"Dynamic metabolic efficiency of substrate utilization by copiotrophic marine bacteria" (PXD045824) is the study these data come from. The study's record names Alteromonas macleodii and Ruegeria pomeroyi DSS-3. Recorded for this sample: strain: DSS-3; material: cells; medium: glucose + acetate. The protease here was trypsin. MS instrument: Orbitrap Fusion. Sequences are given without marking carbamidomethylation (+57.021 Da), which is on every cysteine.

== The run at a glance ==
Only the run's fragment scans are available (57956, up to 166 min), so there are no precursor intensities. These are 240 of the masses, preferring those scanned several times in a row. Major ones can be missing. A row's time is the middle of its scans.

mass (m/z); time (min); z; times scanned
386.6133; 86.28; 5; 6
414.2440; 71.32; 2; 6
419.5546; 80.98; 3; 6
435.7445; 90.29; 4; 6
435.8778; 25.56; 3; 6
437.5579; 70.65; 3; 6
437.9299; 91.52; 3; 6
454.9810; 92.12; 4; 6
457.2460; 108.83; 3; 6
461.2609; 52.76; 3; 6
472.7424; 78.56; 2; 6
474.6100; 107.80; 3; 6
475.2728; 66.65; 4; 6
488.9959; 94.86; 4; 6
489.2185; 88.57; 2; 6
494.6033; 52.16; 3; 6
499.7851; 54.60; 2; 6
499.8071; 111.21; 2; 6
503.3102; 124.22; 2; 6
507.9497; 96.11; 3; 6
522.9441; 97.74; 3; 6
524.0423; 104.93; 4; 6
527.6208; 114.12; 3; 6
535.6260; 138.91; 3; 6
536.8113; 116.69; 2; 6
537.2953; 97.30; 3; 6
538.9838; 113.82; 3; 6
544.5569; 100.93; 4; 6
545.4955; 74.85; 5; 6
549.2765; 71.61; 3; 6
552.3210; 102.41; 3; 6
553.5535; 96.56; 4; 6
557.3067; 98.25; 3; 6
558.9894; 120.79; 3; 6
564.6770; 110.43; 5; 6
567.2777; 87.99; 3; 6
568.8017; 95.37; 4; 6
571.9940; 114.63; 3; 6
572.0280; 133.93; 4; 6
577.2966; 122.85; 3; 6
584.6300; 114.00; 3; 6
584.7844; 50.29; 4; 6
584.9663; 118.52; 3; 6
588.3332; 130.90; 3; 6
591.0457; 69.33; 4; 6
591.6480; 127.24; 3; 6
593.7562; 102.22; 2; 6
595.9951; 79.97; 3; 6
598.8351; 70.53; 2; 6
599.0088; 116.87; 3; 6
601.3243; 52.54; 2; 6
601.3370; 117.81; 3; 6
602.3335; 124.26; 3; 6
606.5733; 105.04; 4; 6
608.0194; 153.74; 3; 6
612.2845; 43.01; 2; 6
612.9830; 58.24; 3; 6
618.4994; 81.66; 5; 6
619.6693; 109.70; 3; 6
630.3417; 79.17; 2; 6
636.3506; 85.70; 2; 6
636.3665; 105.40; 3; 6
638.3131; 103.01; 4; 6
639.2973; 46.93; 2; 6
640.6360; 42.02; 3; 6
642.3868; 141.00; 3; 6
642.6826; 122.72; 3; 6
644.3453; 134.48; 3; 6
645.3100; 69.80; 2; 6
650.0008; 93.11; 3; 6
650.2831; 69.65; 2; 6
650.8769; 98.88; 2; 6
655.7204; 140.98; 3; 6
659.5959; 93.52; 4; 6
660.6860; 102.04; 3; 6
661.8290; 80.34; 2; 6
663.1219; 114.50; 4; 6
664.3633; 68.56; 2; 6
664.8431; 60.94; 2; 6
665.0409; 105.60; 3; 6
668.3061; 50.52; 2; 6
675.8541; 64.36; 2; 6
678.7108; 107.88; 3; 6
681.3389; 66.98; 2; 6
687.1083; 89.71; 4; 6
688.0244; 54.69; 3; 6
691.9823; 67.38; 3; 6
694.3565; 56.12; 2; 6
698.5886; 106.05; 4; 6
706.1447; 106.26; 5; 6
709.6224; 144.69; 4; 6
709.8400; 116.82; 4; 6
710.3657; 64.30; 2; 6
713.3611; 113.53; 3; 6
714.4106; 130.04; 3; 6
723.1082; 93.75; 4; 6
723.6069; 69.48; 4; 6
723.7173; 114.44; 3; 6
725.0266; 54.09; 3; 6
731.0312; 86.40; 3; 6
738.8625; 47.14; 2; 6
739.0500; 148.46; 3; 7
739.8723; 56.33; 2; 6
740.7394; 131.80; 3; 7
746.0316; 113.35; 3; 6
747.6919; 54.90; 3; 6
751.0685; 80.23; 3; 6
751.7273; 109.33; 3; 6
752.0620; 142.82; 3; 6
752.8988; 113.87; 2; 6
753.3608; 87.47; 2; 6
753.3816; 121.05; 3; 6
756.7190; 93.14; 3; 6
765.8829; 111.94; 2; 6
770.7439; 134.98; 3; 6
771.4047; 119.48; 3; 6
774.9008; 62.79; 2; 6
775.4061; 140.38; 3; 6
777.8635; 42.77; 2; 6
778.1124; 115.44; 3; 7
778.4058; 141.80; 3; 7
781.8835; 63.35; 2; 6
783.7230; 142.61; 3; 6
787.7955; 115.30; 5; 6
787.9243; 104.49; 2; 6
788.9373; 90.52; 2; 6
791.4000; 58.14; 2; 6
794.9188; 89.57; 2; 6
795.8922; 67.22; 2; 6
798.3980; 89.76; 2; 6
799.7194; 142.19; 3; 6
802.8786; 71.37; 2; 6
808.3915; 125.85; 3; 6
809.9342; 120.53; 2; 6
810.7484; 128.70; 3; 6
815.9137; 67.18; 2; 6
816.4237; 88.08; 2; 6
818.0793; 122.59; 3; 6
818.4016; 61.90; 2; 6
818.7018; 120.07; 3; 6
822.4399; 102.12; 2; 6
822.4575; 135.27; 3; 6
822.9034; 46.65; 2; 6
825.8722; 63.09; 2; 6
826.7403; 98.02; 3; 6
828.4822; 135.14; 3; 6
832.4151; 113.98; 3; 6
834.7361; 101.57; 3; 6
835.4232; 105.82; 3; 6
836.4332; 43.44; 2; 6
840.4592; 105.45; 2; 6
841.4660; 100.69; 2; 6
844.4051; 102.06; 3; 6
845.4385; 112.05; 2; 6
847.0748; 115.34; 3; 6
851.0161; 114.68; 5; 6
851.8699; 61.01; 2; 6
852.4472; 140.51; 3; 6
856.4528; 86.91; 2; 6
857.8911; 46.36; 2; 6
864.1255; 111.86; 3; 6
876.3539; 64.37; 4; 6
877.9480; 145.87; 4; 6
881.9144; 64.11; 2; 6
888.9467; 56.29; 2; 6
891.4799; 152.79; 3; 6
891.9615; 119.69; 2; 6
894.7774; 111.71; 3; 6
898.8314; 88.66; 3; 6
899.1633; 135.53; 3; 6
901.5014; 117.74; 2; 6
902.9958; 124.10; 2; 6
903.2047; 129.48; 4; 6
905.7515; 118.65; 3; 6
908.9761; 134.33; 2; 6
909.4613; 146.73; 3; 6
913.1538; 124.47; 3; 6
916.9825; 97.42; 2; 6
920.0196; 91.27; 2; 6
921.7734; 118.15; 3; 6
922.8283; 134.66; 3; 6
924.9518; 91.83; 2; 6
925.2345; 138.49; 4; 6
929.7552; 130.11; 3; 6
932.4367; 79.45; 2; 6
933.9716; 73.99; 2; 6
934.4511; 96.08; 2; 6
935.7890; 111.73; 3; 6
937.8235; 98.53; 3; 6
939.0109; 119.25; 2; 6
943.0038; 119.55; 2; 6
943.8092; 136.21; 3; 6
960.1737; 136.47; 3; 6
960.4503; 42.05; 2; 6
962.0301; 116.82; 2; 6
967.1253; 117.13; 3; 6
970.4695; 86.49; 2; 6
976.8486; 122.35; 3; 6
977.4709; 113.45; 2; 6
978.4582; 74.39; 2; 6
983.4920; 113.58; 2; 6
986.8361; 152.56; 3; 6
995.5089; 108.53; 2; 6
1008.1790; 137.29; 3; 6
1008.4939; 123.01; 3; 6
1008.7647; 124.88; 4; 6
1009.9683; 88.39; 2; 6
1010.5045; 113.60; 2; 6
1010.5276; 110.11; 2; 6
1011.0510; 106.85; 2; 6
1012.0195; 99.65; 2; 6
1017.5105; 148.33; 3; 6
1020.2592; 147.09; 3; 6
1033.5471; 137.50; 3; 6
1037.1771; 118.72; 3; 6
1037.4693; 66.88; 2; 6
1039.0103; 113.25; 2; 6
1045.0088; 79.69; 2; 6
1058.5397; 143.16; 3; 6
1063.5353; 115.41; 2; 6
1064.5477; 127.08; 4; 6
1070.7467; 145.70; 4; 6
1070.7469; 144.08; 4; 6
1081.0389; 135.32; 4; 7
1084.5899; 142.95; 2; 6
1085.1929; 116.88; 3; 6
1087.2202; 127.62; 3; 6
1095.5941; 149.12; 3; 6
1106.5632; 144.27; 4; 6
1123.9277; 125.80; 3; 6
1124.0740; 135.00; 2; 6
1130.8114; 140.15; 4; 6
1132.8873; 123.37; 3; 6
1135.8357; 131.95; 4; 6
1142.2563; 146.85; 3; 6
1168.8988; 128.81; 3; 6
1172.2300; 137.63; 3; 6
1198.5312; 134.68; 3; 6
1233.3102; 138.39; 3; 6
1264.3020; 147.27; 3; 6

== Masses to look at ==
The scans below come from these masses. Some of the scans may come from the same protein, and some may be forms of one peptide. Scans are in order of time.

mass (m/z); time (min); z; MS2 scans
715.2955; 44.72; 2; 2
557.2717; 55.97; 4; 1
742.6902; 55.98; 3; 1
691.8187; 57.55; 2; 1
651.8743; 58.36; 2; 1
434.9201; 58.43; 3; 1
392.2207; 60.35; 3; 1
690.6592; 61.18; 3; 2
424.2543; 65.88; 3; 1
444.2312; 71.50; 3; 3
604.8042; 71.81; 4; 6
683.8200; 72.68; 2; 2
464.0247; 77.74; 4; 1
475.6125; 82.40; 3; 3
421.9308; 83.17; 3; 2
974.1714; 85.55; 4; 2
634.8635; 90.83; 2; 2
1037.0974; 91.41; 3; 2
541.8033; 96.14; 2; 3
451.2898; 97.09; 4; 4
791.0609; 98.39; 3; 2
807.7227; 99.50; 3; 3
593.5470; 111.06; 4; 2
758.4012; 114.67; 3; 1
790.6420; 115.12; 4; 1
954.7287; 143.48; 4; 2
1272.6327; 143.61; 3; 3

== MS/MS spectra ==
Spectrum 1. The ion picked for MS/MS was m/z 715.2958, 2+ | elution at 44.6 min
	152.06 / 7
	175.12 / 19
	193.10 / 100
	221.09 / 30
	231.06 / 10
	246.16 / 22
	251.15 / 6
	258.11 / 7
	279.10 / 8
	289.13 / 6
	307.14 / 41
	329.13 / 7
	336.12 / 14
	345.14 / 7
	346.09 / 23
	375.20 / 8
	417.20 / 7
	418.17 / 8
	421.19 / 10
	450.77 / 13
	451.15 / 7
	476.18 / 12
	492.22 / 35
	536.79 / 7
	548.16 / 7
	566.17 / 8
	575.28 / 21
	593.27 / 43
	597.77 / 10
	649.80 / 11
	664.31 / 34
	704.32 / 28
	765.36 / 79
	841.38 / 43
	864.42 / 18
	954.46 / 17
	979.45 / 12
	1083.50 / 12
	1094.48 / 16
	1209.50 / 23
Peak annotations: y2 +CK (307.14); y4 +GQ (492.22); y5 +T (593.27); y6 +A (664.31); y7 +T (765.36); y8 +V (864.42); y9 +D (979.45); y10 +D (1094.48); y11 +D (1209.50); b2 +GY (221.09); b3 +D (336.12); b4 +D (451.15); b5 +D (566.17); y2-H2O (289.13); y3-NH3 (418.17); b5-H2O (548.16); a2 (193.10); int(DD) (231.06); int(YD) (279.10); int(DDD) (346.09)
Rank 1: GYDDDVTATGQCK
Estimated confidence: 99%
Also possible: none
Protein: Lipoprotein (SPO2341a, V5UZD6)
Likely also present: MSQELHEAEEAR, 2+, precursor 715.33. Ions: y1 (175.12); y2 (246.16); y3 (375.20); b4 (476.18); y5 (575.28); y6 (704.32); y7 (841.38); y8 (954.46); y9 (1083.50)

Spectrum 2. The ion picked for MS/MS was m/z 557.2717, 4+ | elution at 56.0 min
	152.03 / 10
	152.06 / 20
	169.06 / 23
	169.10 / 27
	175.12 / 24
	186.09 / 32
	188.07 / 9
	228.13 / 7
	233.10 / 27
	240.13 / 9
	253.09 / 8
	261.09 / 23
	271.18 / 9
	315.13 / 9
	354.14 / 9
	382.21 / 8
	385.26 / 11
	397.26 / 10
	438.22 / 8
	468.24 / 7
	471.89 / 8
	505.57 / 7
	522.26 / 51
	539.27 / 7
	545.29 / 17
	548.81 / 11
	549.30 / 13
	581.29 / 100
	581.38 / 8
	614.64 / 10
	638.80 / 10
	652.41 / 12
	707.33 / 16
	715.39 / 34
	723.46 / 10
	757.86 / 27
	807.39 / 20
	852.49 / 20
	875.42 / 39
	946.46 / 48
Peak annotations: y1 +R (175.12); y8++ (468.24); y10++ +PE (581.29); y11++ +D (638.80); y12++ +H (707.33); y12+++ (471.89); y13++ +T (757.86); y13+++ (505.57); y14++ +V (807.39); b2 +GQ (186.09); b3 +E (315.13); b2-NH3 (169.06); int(GGI) (228.13); int(THD) (354.14)
Rank 1: GQEAGGIVTHDPEQGFNSARR
Estimated confidence: 90%
Also possible: none
Protein: Amidophosphoribosyltransferase (purF, Q5LQ19)

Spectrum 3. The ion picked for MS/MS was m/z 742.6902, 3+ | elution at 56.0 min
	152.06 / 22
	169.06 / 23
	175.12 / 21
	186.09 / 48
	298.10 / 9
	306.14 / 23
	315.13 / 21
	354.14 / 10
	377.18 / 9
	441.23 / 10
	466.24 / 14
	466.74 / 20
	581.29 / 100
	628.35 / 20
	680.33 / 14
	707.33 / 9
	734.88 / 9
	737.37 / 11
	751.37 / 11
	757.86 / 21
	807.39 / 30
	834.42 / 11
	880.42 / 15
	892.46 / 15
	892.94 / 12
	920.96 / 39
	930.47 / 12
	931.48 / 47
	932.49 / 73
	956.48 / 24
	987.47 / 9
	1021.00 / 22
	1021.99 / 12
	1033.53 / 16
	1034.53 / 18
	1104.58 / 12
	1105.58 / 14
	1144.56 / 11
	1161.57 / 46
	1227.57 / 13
The same neutral mass as scan 2, at another charge and at about the same time. Recurring here: scan 2's b2, b3, y1, y10++, y12++, y13++ and y14++.
Peak annotations: y1 +R (175.12); y10 (1161.57); y10++ (581.29); y12++ +HD (707.33); y13++ +T (757.86); y14++ +V (807.39); y17++ +GGI (920.96); y18++ +A (956.48); y19++ +E (1021.00); b2 +GQ (186.09); b3 +E (315.13); b2-NH3 (169.06); b3-NH3 (298.10); int(THD) (354.14)
Rank 1: GQEAGGIVTHDPEQGFNSARR
Estimated confidence: 90%
Also possible: none
Protein: Amidophosphoribosyltransferase (purF, Q5LQ19)

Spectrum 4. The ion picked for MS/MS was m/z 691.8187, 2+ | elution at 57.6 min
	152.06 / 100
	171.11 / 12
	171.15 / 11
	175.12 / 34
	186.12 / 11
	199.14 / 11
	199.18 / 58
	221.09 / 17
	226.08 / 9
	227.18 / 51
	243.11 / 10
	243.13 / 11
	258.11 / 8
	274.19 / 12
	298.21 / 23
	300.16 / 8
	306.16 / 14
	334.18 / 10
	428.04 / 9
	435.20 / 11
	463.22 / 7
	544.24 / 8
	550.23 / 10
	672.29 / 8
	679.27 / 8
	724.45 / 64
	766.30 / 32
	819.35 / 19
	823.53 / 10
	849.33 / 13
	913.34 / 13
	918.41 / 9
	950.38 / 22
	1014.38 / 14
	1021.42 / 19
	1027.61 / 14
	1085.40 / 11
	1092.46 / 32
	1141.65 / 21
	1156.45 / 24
Peak annotations: y1 +R (175.12); y2 +M (306.16); y3 +E (435.20); y4 +D (550.23); y5 +E (679.27); y6 +S (766.30); y7 +M[Oxidation] (913.34); y8 +T (1014.38); y10 +AA (1156.45); b2 +LL (227.18); b3 +A (298.21); y8-CH4SO (950.38); y9-CH4SO (1021.42); y10-CH4SO (1092.46); a2 (199.18)
Rank 1: LLAATM[Oxidation]SEDEMR
Estimated confidence: 99%
Also possible: none
Protein: Amidophosphoribosyltransferase (purF, Q5LQ19)

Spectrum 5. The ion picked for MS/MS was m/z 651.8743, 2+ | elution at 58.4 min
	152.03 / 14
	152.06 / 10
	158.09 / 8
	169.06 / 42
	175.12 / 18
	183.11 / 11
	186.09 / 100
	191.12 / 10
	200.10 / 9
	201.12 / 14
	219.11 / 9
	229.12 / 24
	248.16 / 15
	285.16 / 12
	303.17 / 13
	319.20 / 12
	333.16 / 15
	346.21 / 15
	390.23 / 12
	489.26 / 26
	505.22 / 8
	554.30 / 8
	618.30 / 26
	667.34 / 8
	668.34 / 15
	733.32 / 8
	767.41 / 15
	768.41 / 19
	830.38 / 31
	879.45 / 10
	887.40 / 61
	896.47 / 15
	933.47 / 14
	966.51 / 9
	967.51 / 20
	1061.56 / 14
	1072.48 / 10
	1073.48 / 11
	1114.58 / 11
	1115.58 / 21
Peak annotations: y4 (346.21); y9 (933.47); y10 +K (1061.56); y2-NH3 (201.12)
Rank 1: KIKDMILDAGAK
Estimated confidence: 90%
Also possible: none
Protein: Amidophosphoribosyltransferase (purF, Q5LQ19)
Likely also present: LDGQGPDEGAWR, 2+, precursor 650.80. Ions: y1 (175.12); b2 (229.12); y4 (489.26); y5 (618.30); y6 (733.32); y7 (830.38); y8 (887.40); y10 (1072.48)

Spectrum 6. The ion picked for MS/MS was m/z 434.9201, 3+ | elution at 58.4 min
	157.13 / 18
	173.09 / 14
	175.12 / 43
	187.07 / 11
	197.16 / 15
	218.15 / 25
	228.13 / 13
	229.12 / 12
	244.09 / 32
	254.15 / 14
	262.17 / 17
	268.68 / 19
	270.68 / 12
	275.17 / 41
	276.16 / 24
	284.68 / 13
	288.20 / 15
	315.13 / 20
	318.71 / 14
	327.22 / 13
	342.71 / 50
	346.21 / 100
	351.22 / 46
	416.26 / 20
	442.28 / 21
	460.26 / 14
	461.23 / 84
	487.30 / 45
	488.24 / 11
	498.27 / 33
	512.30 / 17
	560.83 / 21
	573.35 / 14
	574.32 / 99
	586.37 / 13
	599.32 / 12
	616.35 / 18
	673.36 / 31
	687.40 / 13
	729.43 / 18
Peak annotations: y2 +AK (218.15); y3 +G (275.17); y4 +A (346.21); y5 +D (461.23); y6 +L (574.32); y7 +I (687.40); b5 (616.35); b6 +I (729.43); b5-NH3 (599.32); int(DAG) (244.09); int(DAGA) (315.13)
Rank 1: KIKDMILDAGAK
Estimated confidence: 99%
Also possible: none
Protein: Amidophosphoribosyltransferase (purF, Q5LQ19)

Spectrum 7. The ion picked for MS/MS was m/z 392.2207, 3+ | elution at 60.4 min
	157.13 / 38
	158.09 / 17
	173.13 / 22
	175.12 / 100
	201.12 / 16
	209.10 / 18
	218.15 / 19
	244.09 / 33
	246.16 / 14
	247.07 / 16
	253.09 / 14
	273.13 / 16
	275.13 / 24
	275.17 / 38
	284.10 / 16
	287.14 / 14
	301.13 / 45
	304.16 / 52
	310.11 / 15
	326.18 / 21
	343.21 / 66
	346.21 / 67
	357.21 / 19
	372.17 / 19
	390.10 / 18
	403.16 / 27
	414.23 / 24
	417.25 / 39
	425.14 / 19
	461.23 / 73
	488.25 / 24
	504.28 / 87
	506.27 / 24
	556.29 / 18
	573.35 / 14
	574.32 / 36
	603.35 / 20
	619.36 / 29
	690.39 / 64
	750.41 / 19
Relative to scan 6, the neutral mass is about 128.10 Da lighter. The peaks in common include that scan's y2, y3, y4, y5 and y6. Shifted by that mass: scan 6's b5 to 488.25 (b4 here).
Peak annotations: y2 +AK (218.15); y3 +G (275.17); y4 +A (346.21); y5 +D (461.23); y6 +L (574.32); b3 +IKD (357.21); b4 +M (488.25); y2-NH3 (201.12); int(DAG) (244.09)
Rank 1: IKDMILDAGAK
Estimated confidence: 99%
Also possible: none
Protein: Amidophosphoribosyltransferase (purF, Q5LQ19)
Likely also present: DGDHFVSLER, 3+, precursor 392.19. Ions: y1 (175.12); y2 (304.16); y3 (417.25); b4 (425.14); y4 (504.28); y5 (603.35); y6 (750.41)

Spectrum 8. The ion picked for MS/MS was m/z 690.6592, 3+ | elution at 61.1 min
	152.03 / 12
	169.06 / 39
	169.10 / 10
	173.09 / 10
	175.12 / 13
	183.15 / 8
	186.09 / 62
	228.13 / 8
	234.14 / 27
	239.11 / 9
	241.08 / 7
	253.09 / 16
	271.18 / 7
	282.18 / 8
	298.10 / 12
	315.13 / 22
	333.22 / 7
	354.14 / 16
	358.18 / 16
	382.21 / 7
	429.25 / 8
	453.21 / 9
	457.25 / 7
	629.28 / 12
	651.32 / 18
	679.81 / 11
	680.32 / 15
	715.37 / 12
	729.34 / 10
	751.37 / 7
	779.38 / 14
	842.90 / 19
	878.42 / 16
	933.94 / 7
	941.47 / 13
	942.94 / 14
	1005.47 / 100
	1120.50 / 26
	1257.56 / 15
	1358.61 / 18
Compared with scan 3, this peptide measures about 156.09 Da lighter. The peaks in common include scan 3's b2, b3 and y1. Moved by the same mass, divided by the ion's charge: scan 3's y10 to 1005.47 (y9 here), y12++ to 629.28 (y11++ here), y13++ to 679.81 (y12++ here), y14++ to 729.34 (y13++ here), y17++ to 842.90 (y16++ here).
Peak annotations: y1 +R (175.12); y6 (651.32); y7 +Q (779.38); y9 +PE (1005.47); y10 +D (1120.50); y11 +H (1257.56); y11++ (629.28); y12 +T (1358.61); y12++ (679.81); y13++ +V (729.34); y16++ +GGI (842.90); y17++ +A (878.42); y18++ +E (942.94); b2 +GQ (186.09); b3 +E (315.13); y18-H2O++ (933.94); b2-NH3 (169.06); b3-NH3 (298.10); int(GGI) (228.13); int(TH) (239.11); int(HD) (253.09); int(THD) (354.14); int(VTHD) (453.21)
Rank 1: GQEAGGIVTHDPEQGFNSAR
Estimated confidence: 99%
Also possible: none
Protein: Amidophosphoribosyltransferase (purF, Q5LQ19)

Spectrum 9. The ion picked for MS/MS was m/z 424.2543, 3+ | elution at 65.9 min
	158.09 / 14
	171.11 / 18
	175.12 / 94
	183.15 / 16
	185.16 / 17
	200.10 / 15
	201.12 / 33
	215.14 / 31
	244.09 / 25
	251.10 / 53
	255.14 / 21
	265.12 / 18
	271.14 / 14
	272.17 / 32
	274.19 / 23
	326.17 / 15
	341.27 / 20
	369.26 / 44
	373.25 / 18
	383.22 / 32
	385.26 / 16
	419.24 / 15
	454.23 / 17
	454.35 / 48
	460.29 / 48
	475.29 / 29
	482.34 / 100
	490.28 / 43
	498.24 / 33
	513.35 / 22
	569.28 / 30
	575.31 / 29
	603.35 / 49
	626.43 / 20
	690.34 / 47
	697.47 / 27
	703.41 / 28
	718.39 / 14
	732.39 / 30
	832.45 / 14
Peak annotations: y1 +R (175.12); y2 +V (274.19); y3 +V (373.25); y4 +S (460.29); y5 +D (575.31); y6 +D (690.34); b3 +RVI (369.26); b4 +L (482.34); y1-NH3 (158.09); a3 (341.27); a4 (454.35)
Rank 1: RVILVDDSVVR
Estimated confidence: 99%
Also possible: none
Protein: Amidophosphoribosyltransferase (purF, Q5LQ19)

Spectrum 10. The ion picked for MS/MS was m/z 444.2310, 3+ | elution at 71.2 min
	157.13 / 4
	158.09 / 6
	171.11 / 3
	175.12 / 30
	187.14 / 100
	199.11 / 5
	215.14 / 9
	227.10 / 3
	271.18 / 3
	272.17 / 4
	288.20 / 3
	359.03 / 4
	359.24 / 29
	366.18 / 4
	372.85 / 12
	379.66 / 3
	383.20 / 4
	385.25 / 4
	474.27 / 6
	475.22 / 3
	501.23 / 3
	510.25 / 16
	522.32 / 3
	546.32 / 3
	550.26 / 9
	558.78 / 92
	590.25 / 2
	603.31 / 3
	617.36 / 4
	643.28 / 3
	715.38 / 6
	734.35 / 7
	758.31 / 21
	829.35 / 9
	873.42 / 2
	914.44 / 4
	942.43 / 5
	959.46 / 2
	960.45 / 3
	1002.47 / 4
Peak annotations: y1 +R (175.12); y2 +L (288.20); y3 +A (359.24); y4 +D (474.27); y5 +E (603.31); y6 +M (734.35); y8++ +ER (510.25); y9++ +P (558.78); y9+++ (372.85); b2 +TI (215.14); y1-NH3 (158.09); y2-NH3 (271.18); y7-NH3 (873.42); y8-NH3 (1002.47); y9-NH3++ (550.26); a2 (187.14); int(PE-CO) (199.11); int(PE) (227.10); int(PER) (383.20); int(PERME) (643.28); int(PERMED) (758.31)
Rank 1: TIPERMEDALR
Estimated confidence: 99%
Also possible: none
Protein: Amidophosphoribosyltransferase (purF, Q5LQ19)

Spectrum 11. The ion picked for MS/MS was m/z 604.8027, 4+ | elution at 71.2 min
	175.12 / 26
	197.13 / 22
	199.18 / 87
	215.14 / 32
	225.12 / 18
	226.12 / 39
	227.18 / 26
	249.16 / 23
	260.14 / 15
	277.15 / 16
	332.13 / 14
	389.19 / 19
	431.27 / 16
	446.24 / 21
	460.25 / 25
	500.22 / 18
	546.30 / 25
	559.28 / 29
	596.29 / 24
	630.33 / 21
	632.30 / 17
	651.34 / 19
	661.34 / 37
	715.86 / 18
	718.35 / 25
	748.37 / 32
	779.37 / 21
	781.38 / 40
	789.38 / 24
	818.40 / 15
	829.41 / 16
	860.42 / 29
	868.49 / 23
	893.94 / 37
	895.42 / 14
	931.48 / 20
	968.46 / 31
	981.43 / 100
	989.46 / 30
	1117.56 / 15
Peak annotations: -
Rank 1: no reliable match

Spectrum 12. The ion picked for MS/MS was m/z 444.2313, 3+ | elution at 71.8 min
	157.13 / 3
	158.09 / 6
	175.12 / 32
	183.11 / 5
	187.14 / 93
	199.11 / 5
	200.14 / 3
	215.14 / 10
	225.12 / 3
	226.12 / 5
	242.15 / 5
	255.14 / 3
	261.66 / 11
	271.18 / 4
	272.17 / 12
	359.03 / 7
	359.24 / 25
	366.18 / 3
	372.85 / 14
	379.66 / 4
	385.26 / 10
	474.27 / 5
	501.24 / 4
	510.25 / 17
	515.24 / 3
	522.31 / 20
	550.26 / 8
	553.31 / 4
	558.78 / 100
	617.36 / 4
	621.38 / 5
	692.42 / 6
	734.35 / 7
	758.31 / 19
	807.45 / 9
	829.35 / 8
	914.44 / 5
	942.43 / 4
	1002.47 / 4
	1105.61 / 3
The same precursor as scan 10. Shared peaks include scan 10's b2, y1, y3, y4, y6, y8++, y9++ and y9+++.
Peak annotations: y1 +R (175.12); y3 +AL (359.24); y4 +D (474.27); y6 +ME (734.35); y8++ +ER (510.25); y9++ +P (558.78); y9+++ (372.85); b2 +TI (215.14); y1-NH3 (158.09); y2-NH3 (271.18); y8-NH3 (1002.47); y8-H2O++ (501.24); y9-NH3++ (550.26); a2 (187.14); int(PERMED) (758.31)
Rank 1: TIPERMEDALR
Estimated confidence: 99%
Also possible: none
Protein: Amidophosphoribosyltransferase (purF, Q5LQ19)
Likely also present: IQVSDKGAGIDAVHLPR, 4+, precursor 444.75. Ions: b2 (242.15); y2 (272.17); y3 (385.26); y4 (522.31); y5 (621.38); y6 (692.42); y7 (807.45); y11 (1105.61)

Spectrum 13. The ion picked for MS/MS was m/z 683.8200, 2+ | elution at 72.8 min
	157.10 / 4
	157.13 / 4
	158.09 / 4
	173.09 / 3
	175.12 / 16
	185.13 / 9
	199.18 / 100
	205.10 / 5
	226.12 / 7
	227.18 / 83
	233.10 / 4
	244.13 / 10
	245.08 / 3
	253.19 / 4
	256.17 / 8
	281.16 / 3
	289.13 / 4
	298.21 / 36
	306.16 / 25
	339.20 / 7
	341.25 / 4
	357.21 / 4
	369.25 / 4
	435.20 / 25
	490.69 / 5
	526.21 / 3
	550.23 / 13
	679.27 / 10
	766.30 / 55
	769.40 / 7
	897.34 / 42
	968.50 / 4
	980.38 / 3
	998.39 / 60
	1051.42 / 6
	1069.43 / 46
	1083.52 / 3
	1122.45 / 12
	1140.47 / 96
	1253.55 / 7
Relative to scan 4, this peptide measures about 16.00 Da lighter. Recurring here: scan 4's b2, b3, y1, y2, y3, y4, y5 and y6. Moved by the same mass: that scan's y7 to 897.34, y8 to 998.39, y10 to 1140.47.
Peak annotations: y1 +R (175.12); y2 +M (306.16); y3 +E (435.20); y4 +D (550.23); y5 +E (679.27); y6 +S (766.30); y7 +M (897.34); y8 +T (998.39); y9 +A (1069.43); y10 +A (1140.47); y11 +L (1253.55); b2 +LL (227.18); b3 +A (298.21); b4 +A (369.25); y1-NH3 (158.09); y2-NH3 (289.13); y8-H2O (980.38); y8-H2O++ (490.69); y9-H2O (1051.42); y9-H2O++ (526.21); y10-H2O (1122.45); a2 (199.18); a4 (341.25); int(LA-CO) (157.13); int(AT) (173.09); int(LA) (185.13); int(TM-CO) (205.10); int(AAT-H2O) (226.12); int(TM) (233.10); int(AAT) (244.13); int(ED) (245.08); int(LAA) (256.17); int(LAAT) (357.21)
Rank 1: LLAATMSEDEMR
Estimated confidence: 99%
Also possible: none
Protein: Amidophosphoribosyltransferase (purF, Q5LQ19)

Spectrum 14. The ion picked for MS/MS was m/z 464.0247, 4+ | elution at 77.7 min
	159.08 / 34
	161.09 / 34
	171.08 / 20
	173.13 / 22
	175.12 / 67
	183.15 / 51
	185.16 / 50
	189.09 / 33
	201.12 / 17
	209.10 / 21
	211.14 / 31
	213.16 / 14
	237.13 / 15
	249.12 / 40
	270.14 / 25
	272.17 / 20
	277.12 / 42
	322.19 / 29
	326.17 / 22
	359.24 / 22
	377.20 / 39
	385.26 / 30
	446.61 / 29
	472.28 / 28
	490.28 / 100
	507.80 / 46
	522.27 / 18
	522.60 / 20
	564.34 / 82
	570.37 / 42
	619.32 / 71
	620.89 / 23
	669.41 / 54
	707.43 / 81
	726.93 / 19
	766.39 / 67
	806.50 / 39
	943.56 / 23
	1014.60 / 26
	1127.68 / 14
Peak annotations: y1 +R (175.12); y3 +PI (385.26); y5 +GK (570.37); y6 +H (707.43); y7 +V (806.50); y8 +H (943.56); y8++ (472.28); y9 +A (1014.60); y9++ (507.80); y10 +I (1127.68); y10++ (564.34); y11++ +I (620.89); y12++ +P (669.41); y12+++ (446.61); y13++ +D (726.93); b2 +ST (189.09); b14+++ (490.28); b2-H2O (171.08); b3-H2O (270.14); a2 (161.09); int(TV-CO) (173.13); int(PI-CO) (183.15); int(VI-CO) (185.16); int(TV) (201.12); int(AH) (209.10); int(PI) (211.14); int(VI) (213.16); int(HV) (237.13); int(IAH) (322.19); int(IDP) (326.17)
Rank 1: STVIDPIIAHVHGKPIR
Estimated confidence: 99%
Also possible: none
Protein: Lipoprotein (SPO2341a, V5UZD6)

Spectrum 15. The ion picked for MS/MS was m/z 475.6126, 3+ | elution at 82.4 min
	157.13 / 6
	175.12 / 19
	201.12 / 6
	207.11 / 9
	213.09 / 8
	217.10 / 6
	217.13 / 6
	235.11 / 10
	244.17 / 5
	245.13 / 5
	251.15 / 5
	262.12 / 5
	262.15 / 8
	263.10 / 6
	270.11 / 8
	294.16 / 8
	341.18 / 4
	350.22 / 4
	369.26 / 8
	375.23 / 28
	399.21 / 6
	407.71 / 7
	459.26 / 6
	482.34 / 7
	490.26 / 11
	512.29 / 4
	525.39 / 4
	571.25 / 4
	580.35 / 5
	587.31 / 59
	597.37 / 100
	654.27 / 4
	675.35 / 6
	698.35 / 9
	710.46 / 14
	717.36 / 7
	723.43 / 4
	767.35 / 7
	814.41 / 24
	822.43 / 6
Peak annotations: y1 +R (175.12); y2 +S (262.15); y3 +L (375.23); y4 +D (490.26); y5 +P (587.31); y5++ (294.16); b3 +RVI (369.26); b4 +L (482.34); b5 +D (597.37); b6 +I (710.46); y2-NH3 (245.13); y6-NH3 (698.35); b5-NH3 (580.35); int(LS) (201.12); int(PD) (213.09)
Rank 1: RVILDIQPDLSR
Estimated confidence: 99%
Also possible: none
Protein: Lipoprotein (SPO2341a, V5UZD6)

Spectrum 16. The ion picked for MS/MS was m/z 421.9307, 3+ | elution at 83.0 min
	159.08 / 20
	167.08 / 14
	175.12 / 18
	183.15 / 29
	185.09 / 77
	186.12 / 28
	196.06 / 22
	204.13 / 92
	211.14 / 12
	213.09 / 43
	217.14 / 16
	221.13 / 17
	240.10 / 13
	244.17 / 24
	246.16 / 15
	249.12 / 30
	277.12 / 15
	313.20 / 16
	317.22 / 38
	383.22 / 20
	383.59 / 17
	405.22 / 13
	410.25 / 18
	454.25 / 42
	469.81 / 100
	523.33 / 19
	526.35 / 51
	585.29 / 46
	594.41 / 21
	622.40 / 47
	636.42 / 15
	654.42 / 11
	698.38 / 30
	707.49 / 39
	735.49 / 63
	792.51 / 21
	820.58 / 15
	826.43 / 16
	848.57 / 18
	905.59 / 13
Peak annotations: y2 +GK (204.13); y3 +L (317.22); y9++ (469.81); y10++ +L (526.35); y11+++ +P (383.59); b2 +DP (213.09); y2-H2O (186.12); a2 (185.09); int(GVR) (313.20); int(GVRP) (410.25); int(PLGVR) (523.33)
Rank 1: DPLGVRPLVLGK
Estimated confidence: 90%
Also possible: none
Protein: Amidophosphoribosyltransferase (purF, Q5LQ19)
Likely also present: SAFEQLMAHAR, 3+, precursor 420.88. Ions: b2 (159.08); y1 (175.12); y2 (246.16); y3 (383.22); y4 (454.25); y5 (585.29); y6 (698.38); y7 (826.43)

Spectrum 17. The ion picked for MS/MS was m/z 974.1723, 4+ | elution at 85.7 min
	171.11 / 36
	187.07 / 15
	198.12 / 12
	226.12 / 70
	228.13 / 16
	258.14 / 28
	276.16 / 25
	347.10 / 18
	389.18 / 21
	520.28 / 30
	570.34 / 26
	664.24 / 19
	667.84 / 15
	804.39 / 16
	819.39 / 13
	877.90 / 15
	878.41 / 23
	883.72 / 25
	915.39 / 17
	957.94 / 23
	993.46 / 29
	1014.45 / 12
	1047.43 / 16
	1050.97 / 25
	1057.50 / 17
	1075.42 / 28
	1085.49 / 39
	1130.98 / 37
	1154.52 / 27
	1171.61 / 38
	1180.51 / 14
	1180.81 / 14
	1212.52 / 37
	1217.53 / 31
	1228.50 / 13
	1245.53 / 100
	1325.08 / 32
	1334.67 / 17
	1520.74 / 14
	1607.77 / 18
Peak annotations: y2 +EK (276.16); y4 +MI (520.28); y7 +PSD (819.39); y10 +PVR (1171.61); y11 +Y (1334.67); y11++ (667.84); y13 +GE (1520.74); y14 +S (1607.77); y14++ (804.39); y16++ +CF (957.94); y17++ +A (993.46); y18++ +D (1050.97); y19++ +C (1130.98); y20++ +Y (1212.52); y22++ +PQ (1325.08); y22+++ (883.72); b2 +AV (171.11); b3 +G (228.13); b10 (1014.45); b11 +A (1085.49); b12 +C (1245.53); y2-H2O (258.14); b12-NH3 (1228.50); a11 (1057.50); a12 (1217.53); int(GE) (187.07); int(PQ-CO) (198.12); int(PQ) (226.12); int(CDA) (347.10); int(PQY) (389.18); int(PQYCD) (664.24)
Rank 1: AVGETNGRDNACPQYCDACFSGEYPVRPSDMIEK
Estimated confidence: 99%
Also possible: none
Protein: Amidophosphoribosyltransferase (purF, Q5LQ19)

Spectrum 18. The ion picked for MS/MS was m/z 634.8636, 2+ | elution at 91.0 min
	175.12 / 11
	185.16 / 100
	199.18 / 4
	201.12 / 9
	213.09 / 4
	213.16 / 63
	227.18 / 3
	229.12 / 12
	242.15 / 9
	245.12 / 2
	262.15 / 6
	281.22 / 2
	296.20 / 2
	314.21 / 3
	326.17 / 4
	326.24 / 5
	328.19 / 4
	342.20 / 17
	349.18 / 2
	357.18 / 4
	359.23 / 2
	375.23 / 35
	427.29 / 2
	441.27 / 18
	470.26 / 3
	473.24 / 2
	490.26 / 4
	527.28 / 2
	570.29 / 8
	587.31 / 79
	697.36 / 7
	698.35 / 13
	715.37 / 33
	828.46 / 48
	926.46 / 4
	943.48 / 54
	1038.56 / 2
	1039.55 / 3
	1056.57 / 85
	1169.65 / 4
Relative to scan 15, this peptide measures about 156.10 Da lighter. The peaks in common include scan 15's y1, y2, y3, y4 and y5. Shifted by that mass: scan 15's b3 to 213.16 (b2 here), b4 to 326.24 (b3 here), b5 to 441.27 (b4 here).
Peak annotations: y1 +R (175.12); y2 +S (262.15); y3 +L (375.23); y4 +D (490.26); y5 +P (587.31); y6 +Q (715.37); y7 +I (828.46); y8 +D (943.48); y9 +L (1056.57); y10 +I (1169.65); b2 +VI (213.16); b3 +L (326.24); b4 +D (441.27); y2-NH3 (245.12); y4-NH3 (473.24); y5-NH3 (570.29); y6-H2O (697.36); y6-NH3 (698.35); y6-H2O++ (349.18); y8-NH3 (926.46); y9-H2O (1038.56); y9-NH3 (1039.55); a2 (185.16); int(IL-CO) (199.18); int(LS) (201.12); int(PD) (213.09); int(IL) (227.18); int(LD) (229.12); int(IQ) (242.15); int(PDL) (326.17); int(ILD) (342.20); int(DIQ) (357.18); int(LDIQ) (470.26)
Rank 1: VILDIQPDLSR
Estimated confidence: 99%
Also possible: none
Protein: Lipoprotein (SPO2341a, V5UZD6)

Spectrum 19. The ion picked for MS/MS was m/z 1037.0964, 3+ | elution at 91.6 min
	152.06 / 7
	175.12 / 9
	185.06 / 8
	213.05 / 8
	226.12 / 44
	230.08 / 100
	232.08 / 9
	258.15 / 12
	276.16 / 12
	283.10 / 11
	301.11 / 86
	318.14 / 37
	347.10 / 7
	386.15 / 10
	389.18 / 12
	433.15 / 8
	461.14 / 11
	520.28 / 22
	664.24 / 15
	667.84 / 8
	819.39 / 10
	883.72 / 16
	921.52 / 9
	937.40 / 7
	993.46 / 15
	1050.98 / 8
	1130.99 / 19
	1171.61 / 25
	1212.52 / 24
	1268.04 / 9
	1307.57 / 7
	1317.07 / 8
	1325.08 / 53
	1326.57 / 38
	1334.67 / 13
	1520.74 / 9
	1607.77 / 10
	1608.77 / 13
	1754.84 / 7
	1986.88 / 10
Compared with scan 17, this peptide measures about 784.39 Da lighter. Recurring here: scan 17's y11++, y13, y14, y17++, y18++, y19++, y20++ and y22++. Moved by the same mass: that scan's b12 to 461.14 (b4 here).
Peak annotations: y2 +EK (276.16); y4 +MI (520.28); y7 +PSD (819.39); y10 +PVR (1171.61); y11 +Y (1334.67); y11++ (667.84); y13 +GE (1520.74); y14 +S (1607.77); y15 +F (1754.84); y17++ +AC (993.46); y18++ +D (1050.98); y19++ +C (1130.99); y20++ +Y (1212.52); y22++ +PQ (1325.08); b2 +DN (230.08); b3 +A (301.11); b4 +C (461.14); y2-H2O (258.15); y21-NH3++ (1268.04); b2-NH3 (213.05); b3-H2O (283.10); a4 (433.15); int(PQ) (226.12); int(AC) (232.08); int(CDA) (347.10); int(CPQ) (386.15); int(PQY) (389.18); int(PQYCD) (664.24); y14 M+1 (1608.77)
Rank 1: DNACPQYCDACFSGEYPVRPSDMIEK
Estimated confidence: 99%
Also possible: none
Protein: Amidophosphoribosyltransferase (purF, Q5LQ19)

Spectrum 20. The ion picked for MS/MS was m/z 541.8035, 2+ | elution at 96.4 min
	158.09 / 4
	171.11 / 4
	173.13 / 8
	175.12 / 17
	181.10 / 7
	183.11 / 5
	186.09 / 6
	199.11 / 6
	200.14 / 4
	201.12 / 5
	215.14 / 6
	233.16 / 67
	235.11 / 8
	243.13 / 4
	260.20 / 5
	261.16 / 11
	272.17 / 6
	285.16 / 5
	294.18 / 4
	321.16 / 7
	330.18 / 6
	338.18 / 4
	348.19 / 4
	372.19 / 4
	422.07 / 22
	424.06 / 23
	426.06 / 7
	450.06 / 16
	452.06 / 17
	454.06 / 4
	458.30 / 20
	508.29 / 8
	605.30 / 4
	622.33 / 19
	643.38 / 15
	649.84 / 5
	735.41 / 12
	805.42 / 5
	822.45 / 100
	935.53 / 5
Peak annotations: y1 +R (175.12); y2 +Y (338.18); y4 +GL (508.29); y5 +N (622.33); y6 +L (735.41); y7 +S (822.45); y8 +I (935.53); b2 +FI (261.16); b3 +S (348.19); y1-NH3 (158.09); y2-NH3 (321.16); y5-NH3 (605.30); y7-NH3 (805.42); b3-H2O (330.18); a2 (233.16); int(GL) (171.11); int(IS-CO) (173.13); int(IS-H2O) (183.11); int(IS) (201.12); int(LNG) (285.16); int(SLNG) (372.19)
Rank 1: FISLNGLYR
Estimated confidence: 99%
Also possible: none
Protein: Amidophosphoribosyltransferase (purF, Q5LQ19)

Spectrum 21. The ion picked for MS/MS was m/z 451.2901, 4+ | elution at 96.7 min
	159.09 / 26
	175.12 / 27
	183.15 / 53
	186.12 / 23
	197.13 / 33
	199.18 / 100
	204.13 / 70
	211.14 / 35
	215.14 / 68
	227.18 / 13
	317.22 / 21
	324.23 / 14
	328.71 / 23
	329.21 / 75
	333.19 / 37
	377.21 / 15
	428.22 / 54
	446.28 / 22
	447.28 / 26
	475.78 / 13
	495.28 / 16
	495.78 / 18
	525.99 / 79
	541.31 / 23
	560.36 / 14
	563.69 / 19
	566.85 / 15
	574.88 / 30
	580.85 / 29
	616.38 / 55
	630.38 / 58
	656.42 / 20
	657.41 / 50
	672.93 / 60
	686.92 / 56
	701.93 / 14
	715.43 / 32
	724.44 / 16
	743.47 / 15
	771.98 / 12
Peak annotations: y2 +GK (204.13); y3 +L (317.22); y11++ (574.88); y15+++ (525.99); y16+++ +I (563.69); b2 +LI (227.18); b14++ (743.47); y2-H2O (186.12); y13-NH3++ (701.93); a2 (199.18); int(GVRD) (428.22)
Rank 1: LIGVRDPLGVRPLVLGK
Estimated confidence: 90%
Also possible: none
Protein: Amidophosphoribosyltransferase (purF, Q5LQ19)

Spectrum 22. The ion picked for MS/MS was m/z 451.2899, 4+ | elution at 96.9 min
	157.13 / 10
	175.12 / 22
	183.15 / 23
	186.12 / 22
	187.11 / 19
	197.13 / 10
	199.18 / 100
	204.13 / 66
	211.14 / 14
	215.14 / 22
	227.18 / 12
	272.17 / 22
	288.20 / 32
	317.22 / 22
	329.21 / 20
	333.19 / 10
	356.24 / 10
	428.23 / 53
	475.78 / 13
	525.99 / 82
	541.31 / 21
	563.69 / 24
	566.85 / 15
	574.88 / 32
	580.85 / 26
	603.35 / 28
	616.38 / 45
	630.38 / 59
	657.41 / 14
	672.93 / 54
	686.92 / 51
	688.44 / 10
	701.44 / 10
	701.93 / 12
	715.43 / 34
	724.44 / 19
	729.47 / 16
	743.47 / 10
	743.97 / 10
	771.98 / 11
Same precursor as scan 21 and at about the same time. Shared peaks include that scan's b2, b14++, y2, y3, y11++, y15+++ and y16+++.
Peak annotations: y2 +GK (204.13); y3 +L (317.22); y11++ (574.88); y15+++ (525.99); y16+++ +I (563.69); b2 +LI (227.18); b14++ (743.47); y2-H2O (186.12); y2-NH3 (187.11); y13-H2O++ (701.44); y13-NH3++ (701.93); a2 (199.18); int(GVRD) (428.23); b14++ M+1 (743.97)
Rank 1: LIGVRDPLGVRPLVLGK
Estimated confidence: 90%
Also possible: none
Protein: Amidophosphoribosyltransferase (purF, Q5LQ19)

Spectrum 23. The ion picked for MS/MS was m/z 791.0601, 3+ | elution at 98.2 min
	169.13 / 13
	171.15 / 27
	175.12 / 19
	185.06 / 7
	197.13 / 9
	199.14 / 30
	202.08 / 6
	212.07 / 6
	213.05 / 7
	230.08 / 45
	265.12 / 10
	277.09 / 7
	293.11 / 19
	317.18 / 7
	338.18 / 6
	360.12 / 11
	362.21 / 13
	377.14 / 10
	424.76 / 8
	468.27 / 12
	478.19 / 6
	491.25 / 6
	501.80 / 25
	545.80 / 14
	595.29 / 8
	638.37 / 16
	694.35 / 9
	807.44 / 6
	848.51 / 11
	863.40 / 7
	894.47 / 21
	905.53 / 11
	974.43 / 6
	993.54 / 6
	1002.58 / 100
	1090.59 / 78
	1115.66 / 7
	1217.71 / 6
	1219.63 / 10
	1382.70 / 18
Peak annotations: y1 +R (175.12); y4 +GHV (468.27); y6 +GI (638.37); y8 +PL (848.51); y8++ (424.76); y9 +G (905.53); y10 +P (1002.58); y10++ (501.80); y11 +L (1115.66); b2 +DN (230.08); b3 +F (377.14); b4 +T (478.19); b2-H2O (212.07); b2-NH3 (213.05); b3-NH3 (360.12); a2 (202.08); int(M[Oxidation]E) (277.09)
Rank 1: DNFTSQSVM[Oxidation]ETLPGPLGIGHVR
Estimated confidence: 90%
Also possible: none
Protein: Amidophosphoribosyltransferase (purF, Q5LQ19)
Likely also present: VVYEPVSLVQEYR, 2+, precursor 790.92. Ions: b2 (199.14); y2 (338.18); b3 (362.21); b4 (491.25); y4 (595.29); y5 (694.35); y6 (807.44); y7 (894.47); y8 (993.54); y9 (1090.59); y10 (1219.63); y11 (1382.70)

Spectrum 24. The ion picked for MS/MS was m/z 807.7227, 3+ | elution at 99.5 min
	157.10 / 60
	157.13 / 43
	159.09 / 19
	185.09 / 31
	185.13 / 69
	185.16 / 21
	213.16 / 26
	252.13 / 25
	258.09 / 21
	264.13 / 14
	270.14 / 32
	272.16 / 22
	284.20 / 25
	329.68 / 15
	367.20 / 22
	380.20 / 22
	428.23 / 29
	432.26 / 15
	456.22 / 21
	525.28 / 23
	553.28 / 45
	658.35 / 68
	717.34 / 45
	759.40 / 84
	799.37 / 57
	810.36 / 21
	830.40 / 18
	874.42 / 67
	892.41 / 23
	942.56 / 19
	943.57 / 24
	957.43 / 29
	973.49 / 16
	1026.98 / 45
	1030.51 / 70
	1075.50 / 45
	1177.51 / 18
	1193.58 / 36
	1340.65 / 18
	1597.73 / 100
Peak annotations: y3 +REK (432.26); y5 +PE (658.35); y5++ (329.68); y6 +T (759.40); y6++ (380.20); y7 +D (874.42); y8 +V (973.49); y9 +G (1030.51); y10 +Y (1193.58); y11 +F (1340.65); y13 +PC (1597.73); y13++ (799.37); y14++ +W (892.41); y17++ +PTA (1026.98); y18++ +P (1075.50); y18+++ (717.34); b2 +IA (185.13); b3 +S (272.16); a2 (157.13); int(GV) (157.10); int(SP) (185.09); int(PTA-H2O) (252.13); int(PC) (258.09); int(PTA) (270.14); int(PPTA) (367.20); int(PTAW) (456.22); int(PPTAW) (553.28); immonium W (159.09)
Rank 1: IASPPTAWPCFYGVDTPEREK
Estimated confidence: 99%
Also possible: none
Protein: Amidophosphoribosyltransferase (purF, Q5LQ19)

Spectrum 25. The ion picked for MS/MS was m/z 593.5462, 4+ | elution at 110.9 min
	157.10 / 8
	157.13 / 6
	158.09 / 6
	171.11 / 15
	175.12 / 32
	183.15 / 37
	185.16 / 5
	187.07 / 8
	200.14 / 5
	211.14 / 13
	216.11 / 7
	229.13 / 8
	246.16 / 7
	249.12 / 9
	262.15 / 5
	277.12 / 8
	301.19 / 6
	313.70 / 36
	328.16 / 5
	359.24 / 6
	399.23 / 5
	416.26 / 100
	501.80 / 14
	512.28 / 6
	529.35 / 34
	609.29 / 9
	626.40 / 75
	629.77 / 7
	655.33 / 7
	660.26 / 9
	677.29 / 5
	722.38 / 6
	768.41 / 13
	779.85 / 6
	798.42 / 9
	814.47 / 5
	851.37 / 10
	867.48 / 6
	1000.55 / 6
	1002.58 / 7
Same neutral mass as scan 23, in a different charge state, but 13 min later. The peaks in common include scan 23's y1, y10 and y10++.
Peak annotations: y1 +R (175.12); y10 (1002.58); y10++ (501.80); y1-NH3 (158.09)
Rank 1: DNFTSQSVM[Oxidation]ETLPGPLGIGHVR
Estimated confidence: 60%
Also possible: none
Protein: Amidophosphoribosyltransferase (purF, Q5LQ19), if the peptide is right

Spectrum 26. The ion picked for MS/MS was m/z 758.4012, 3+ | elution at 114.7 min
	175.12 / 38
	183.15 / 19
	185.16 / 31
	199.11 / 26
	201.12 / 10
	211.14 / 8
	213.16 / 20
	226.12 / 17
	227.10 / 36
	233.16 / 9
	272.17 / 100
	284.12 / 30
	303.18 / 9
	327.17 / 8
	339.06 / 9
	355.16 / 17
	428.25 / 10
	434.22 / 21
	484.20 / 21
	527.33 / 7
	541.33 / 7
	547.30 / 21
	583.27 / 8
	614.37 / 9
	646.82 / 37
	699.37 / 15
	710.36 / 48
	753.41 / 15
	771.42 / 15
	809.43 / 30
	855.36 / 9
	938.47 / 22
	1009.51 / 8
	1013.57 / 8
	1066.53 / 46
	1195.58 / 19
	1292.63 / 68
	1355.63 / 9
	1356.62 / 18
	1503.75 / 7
Peak annotations: y1 +R (175.12); y2 +Q (303.18); y3 +M (434.22); y4 +L (547.30); y5 +Y (710.36); y6 +V (809.43); y7 +E (938.47); y8 +A (1009.51); y9 +G (1066.53); y10 +E (1195.58); y11 +P (1292.63); y11++ (646.82); b2 +VI (213.16); b5 +ASG (428.25); b6 +L (541.33); b8 +TE (771.42); b8-H2O (753.41); a2 (185.16); int(PI-CO) (183.15); int(EP-CO) (199.11); int(PI) (211.14); int(EP) (227.10); int(PEG) (284.12); int(PEGA) (355.16); int(PEGAE) (484.20); int(PEGAEV) (583.27)
Rank 1: VIASGLTEPIPEGAEVYLMQR
Estimated confidence: 99%
Also possible: none
Protein: ThiS family protein (SPOA0415, Q5LKG6)

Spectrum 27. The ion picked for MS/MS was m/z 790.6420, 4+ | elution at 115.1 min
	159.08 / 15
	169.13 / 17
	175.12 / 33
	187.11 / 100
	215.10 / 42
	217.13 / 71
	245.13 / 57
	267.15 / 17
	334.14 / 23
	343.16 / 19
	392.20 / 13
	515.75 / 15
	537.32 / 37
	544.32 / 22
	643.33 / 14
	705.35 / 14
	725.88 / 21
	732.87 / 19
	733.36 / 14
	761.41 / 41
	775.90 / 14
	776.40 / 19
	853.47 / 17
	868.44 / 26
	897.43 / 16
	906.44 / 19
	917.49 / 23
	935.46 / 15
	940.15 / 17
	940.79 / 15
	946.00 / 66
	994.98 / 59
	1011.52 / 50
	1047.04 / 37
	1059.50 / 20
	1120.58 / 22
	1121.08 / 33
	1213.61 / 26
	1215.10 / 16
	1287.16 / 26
Peak annotations: y1 +R (175.12); y13++ (725.88); y14++ +A (761.41); y16++ +AI (853.47); y18++ +GA (917.49); y19++ +G (946.00); y20++ +M (1011.52); y21++ +A (1047.04); y22++ +F (1120.58); y24++ +GE (1213.61); y25++ +F (1287.16); b2 +DV (215.10); b3 +Q (343.16); a2 (187.11); int(PF-CO) (217.13); int(PF) (245.13); int(FGE) (334.14); int(PFF) (392.20); y22++ M+1 (1121.08)
Rank 1: DVQPFFGEFAMGGAAIAHNGNITNANALRR
Estimated confidence: 90%
Also possible: none
Protein: Amidophosphoribosyltransferase (purF, Q5LQ19)

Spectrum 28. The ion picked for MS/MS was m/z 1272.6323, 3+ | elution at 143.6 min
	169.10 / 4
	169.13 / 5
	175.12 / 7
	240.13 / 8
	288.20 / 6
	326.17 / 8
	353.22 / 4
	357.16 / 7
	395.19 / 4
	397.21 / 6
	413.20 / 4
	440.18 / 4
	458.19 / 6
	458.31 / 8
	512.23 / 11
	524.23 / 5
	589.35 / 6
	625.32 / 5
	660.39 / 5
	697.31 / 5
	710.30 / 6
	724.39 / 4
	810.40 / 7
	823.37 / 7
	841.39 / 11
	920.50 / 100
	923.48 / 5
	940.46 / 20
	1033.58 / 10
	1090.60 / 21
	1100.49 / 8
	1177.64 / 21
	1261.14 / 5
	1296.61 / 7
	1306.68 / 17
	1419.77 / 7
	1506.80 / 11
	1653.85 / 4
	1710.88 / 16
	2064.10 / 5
Peak annotations: y1 +R (175.12); y2 +I (288.20); y4 +GI (458.31); y5 +M (589.35); y6 +A (660.39); y8 +PY (920.50); y9 +I (1033.58); y10 +G (1090.60); y11 +S (1177.64); y12 +E (1306.68); y13 +L (1419.77); y14 +S (1506.80); y16 +GF (1710.88); b4 (413.20); b8 (841.39); b9 +V (940.46); b10 +C (1100.49); b12 +PV (1296.61); b4-H2O (395.19); b5-H2O (524.23); b7-H2O (710.30); int(PA) (169.10); int(PAA) (240.13); int(PVE) (326.17); int(PAAI) (353.22); int(VCP) (357.16); int(PVEA) (397.21); int(PDSGT) (458.19); int(PVEAD) (512.23); int(PVEADL) (625.32)
Rank 1: ESPVEADLVCPVPDSGTPAAIGFSLESGIPYAMGIIR
Estimated confidence: 99%
Also possible: none
Protein: Amidophosphoribosyltransferase (purF, Q5LQ19)

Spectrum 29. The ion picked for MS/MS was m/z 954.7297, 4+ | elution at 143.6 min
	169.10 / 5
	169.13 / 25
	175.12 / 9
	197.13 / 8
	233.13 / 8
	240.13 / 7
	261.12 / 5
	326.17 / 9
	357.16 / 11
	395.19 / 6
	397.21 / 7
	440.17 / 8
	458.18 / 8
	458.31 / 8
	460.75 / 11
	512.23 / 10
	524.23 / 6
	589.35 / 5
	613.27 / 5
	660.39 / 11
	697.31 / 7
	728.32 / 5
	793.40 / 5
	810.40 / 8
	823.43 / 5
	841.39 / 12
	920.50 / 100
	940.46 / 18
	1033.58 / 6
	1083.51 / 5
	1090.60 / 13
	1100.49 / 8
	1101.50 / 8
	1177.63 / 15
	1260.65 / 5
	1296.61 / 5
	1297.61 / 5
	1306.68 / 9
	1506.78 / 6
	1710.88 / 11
Same neutral mass as scan 28, at another charge and at about the same time. Recurring here: scan 28's y6, y8, y9, y10, y11, y12, y14 and y16.
Peak annotations: y1 +R (175.12); y4 +GII (458.31); y5 +M (589.35); y6 +A (660.39); y8 +PY (920.50); y8++ (460.75); y9 +I (1033.58); y10 +G (1090.60); y11 +S (1177.63); y12 +E (1306.68); y14 +SL (1506.78); y16 +GF (1710.88); y25++ (1260.65); b8 (841.39); b9 +V (940.46); b10 +C (1100.49); b12 +PV (1296.61); b4-H2O (395.19); b5-H2O (524.23); int(PA) (169.10); int(PV-CO) (169.13); int(PV) (197.13); int(PY-CO) (233.13); int(PAA) (240.13); int(PY) (261.12); int(PVE) (326.17); int(VCP) (357.16); int(PVEA) (397.21); int(PDSGT) (458.18); int(PVEAD) (512.23); b10 M+1 (1101.50); b12 M+1 (1297.61)
Rank 1: ESPVEADLVCPVPDSGTPAAIGFSLESGIPYAMGIIR
Estimated confidence: 90%
Also possible: none
Protein: Amidophosphoribosyltransferase (purF, Q5LQ19)

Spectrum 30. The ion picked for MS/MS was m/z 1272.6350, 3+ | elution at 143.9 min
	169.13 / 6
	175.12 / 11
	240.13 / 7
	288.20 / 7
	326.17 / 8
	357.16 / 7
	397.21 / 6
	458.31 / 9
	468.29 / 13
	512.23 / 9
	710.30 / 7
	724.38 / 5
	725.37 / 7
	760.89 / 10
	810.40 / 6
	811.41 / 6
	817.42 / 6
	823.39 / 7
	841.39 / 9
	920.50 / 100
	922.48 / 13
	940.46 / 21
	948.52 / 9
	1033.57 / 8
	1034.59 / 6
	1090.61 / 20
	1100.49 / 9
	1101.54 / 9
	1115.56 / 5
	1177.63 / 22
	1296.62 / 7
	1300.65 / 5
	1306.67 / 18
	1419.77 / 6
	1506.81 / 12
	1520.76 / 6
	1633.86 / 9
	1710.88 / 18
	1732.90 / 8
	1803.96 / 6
Same neutral mass as scan 29, at another charge and at about the same time. Shared peaks include that scan's y4, y8, y9, y10, y11, y12, y14 and y16.
Peak annotations: y1 +R (175.12); y2 +I (288.20); y4 +GI (458.31); y8 (920.50); y9 +I (1033.57); y10 +G (1090.61); y11 +S (1177.63); y12 +E (1306.67); y13 +L (1419.77); y14 +S (1506.81); y16 +GF (1710.88); b8 (841.39); b9 +V (940.46); b10 +C (1100.49); b12 +PV (1296.62); b7-H2O (710.30); b8-H2O (823.39); int(PAA) (240.13); int(PVE) (326.17); int(VCP) (357.16); int(PVEA) (397.21); int(PVEAD) (512.23)
Rank 1: ESPVEADLVCPVPDSGTPAAIGFSLESGIPYAMGIIR
Estimated confidence: 90%
Also possible: none
Protein: Amidophosphoribosyltransferase (purF, Q5LQ19)

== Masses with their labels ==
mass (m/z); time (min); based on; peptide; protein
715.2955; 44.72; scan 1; GYDDDVTATGQCK; Lipoprotein (V5UZD6)
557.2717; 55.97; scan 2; GQEAGGIVTHDPEQGFNSARR; purF
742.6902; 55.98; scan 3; GQEAGGIVTHDPEQGFNSARR; purF
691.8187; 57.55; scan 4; LLAATM[Oxidation]SEDEMR; purF
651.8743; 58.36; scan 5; KIKDMILDAGAK; purF
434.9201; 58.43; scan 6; KIKDMILDAGAK; purF
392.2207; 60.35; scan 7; IKDMILDAGAK; purF
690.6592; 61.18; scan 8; GQEAGGIVTHDPEQGFNSAR; purF
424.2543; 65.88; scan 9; RVILVDDSVVR; purF
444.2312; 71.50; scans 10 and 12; TIPERMEDALR; purF
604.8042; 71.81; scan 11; unknown; -
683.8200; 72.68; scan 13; LLAATMSEDEMR; purF
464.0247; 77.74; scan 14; STVIDPIIAHVHGKPIR; Lipoprotein (V5UZD6)
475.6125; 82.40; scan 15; RVILDIQPDLSR; Lipoprotein (V5UZD6)
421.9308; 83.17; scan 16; DPLGVRPLVLGK; purF
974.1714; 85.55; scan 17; AVGETNGRDNACPQYCDACFSGEYPVRPSDMIEK; purF
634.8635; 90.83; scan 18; VILDIQPDLSR; Lipoprotein (V5UZD6)
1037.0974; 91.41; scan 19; DNACPQYCDACFSGEYPVRPSDMIEK; purF
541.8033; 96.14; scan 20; FISLNGLYR; purF
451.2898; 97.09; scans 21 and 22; LIGVRDPLGVRPLVLGK; purF
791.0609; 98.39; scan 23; DNFTSQSVM[Oxidation]ETLPGPLGIGHVR; purF
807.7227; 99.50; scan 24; IASPPTAWPCFYGVDTPEREK; purF
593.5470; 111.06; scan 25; DNFTSQSVM[Oxidation]ETLPGPLGIGHVR (uncertain); purF, if the peptide is right
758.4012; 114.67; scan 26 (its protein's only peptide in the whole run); VIASGLTEPIPEGAEVYLMQR; ThiS family protein (Q5LKG6) (rests on one peptide)
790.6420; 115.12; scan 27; DVQPFFGEFAMGGAAIAHNGNITNANALRR; purF
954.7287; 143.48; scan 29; ESPVEADLVCPVPDSGTPAAIGFSLESGIPYAMGIIR; purF
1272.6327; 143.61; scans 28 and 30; ESPVEADLVCPVPDSGTPAAIGFSLESGIPYAMGIIR; purF

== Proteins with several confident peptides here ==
- Scans 1, 14, 15 and 18: 4 peptides of Lipoprotein (SPO2341a, V5UZD6). These scans cover residues 31-59 and 109-121 of its 125 residues.
- Scans 2, 3, 4, 5, 6, 7, 8, 9, 10, 12, 13, 16, 17, 19, 20, 21, 22, 23, 24, 27, 28, 29 and 30: 16 peptides of Amidophosphoribosyltransferase (purF, Q5LQ19). These scans cover residues 47-67, 73-94, 108-137, 166-176, 192-208, 294-330, 365-375, 381-392, 398-430 and 440-482 of its 490 residues. Scan 25 may belong here too.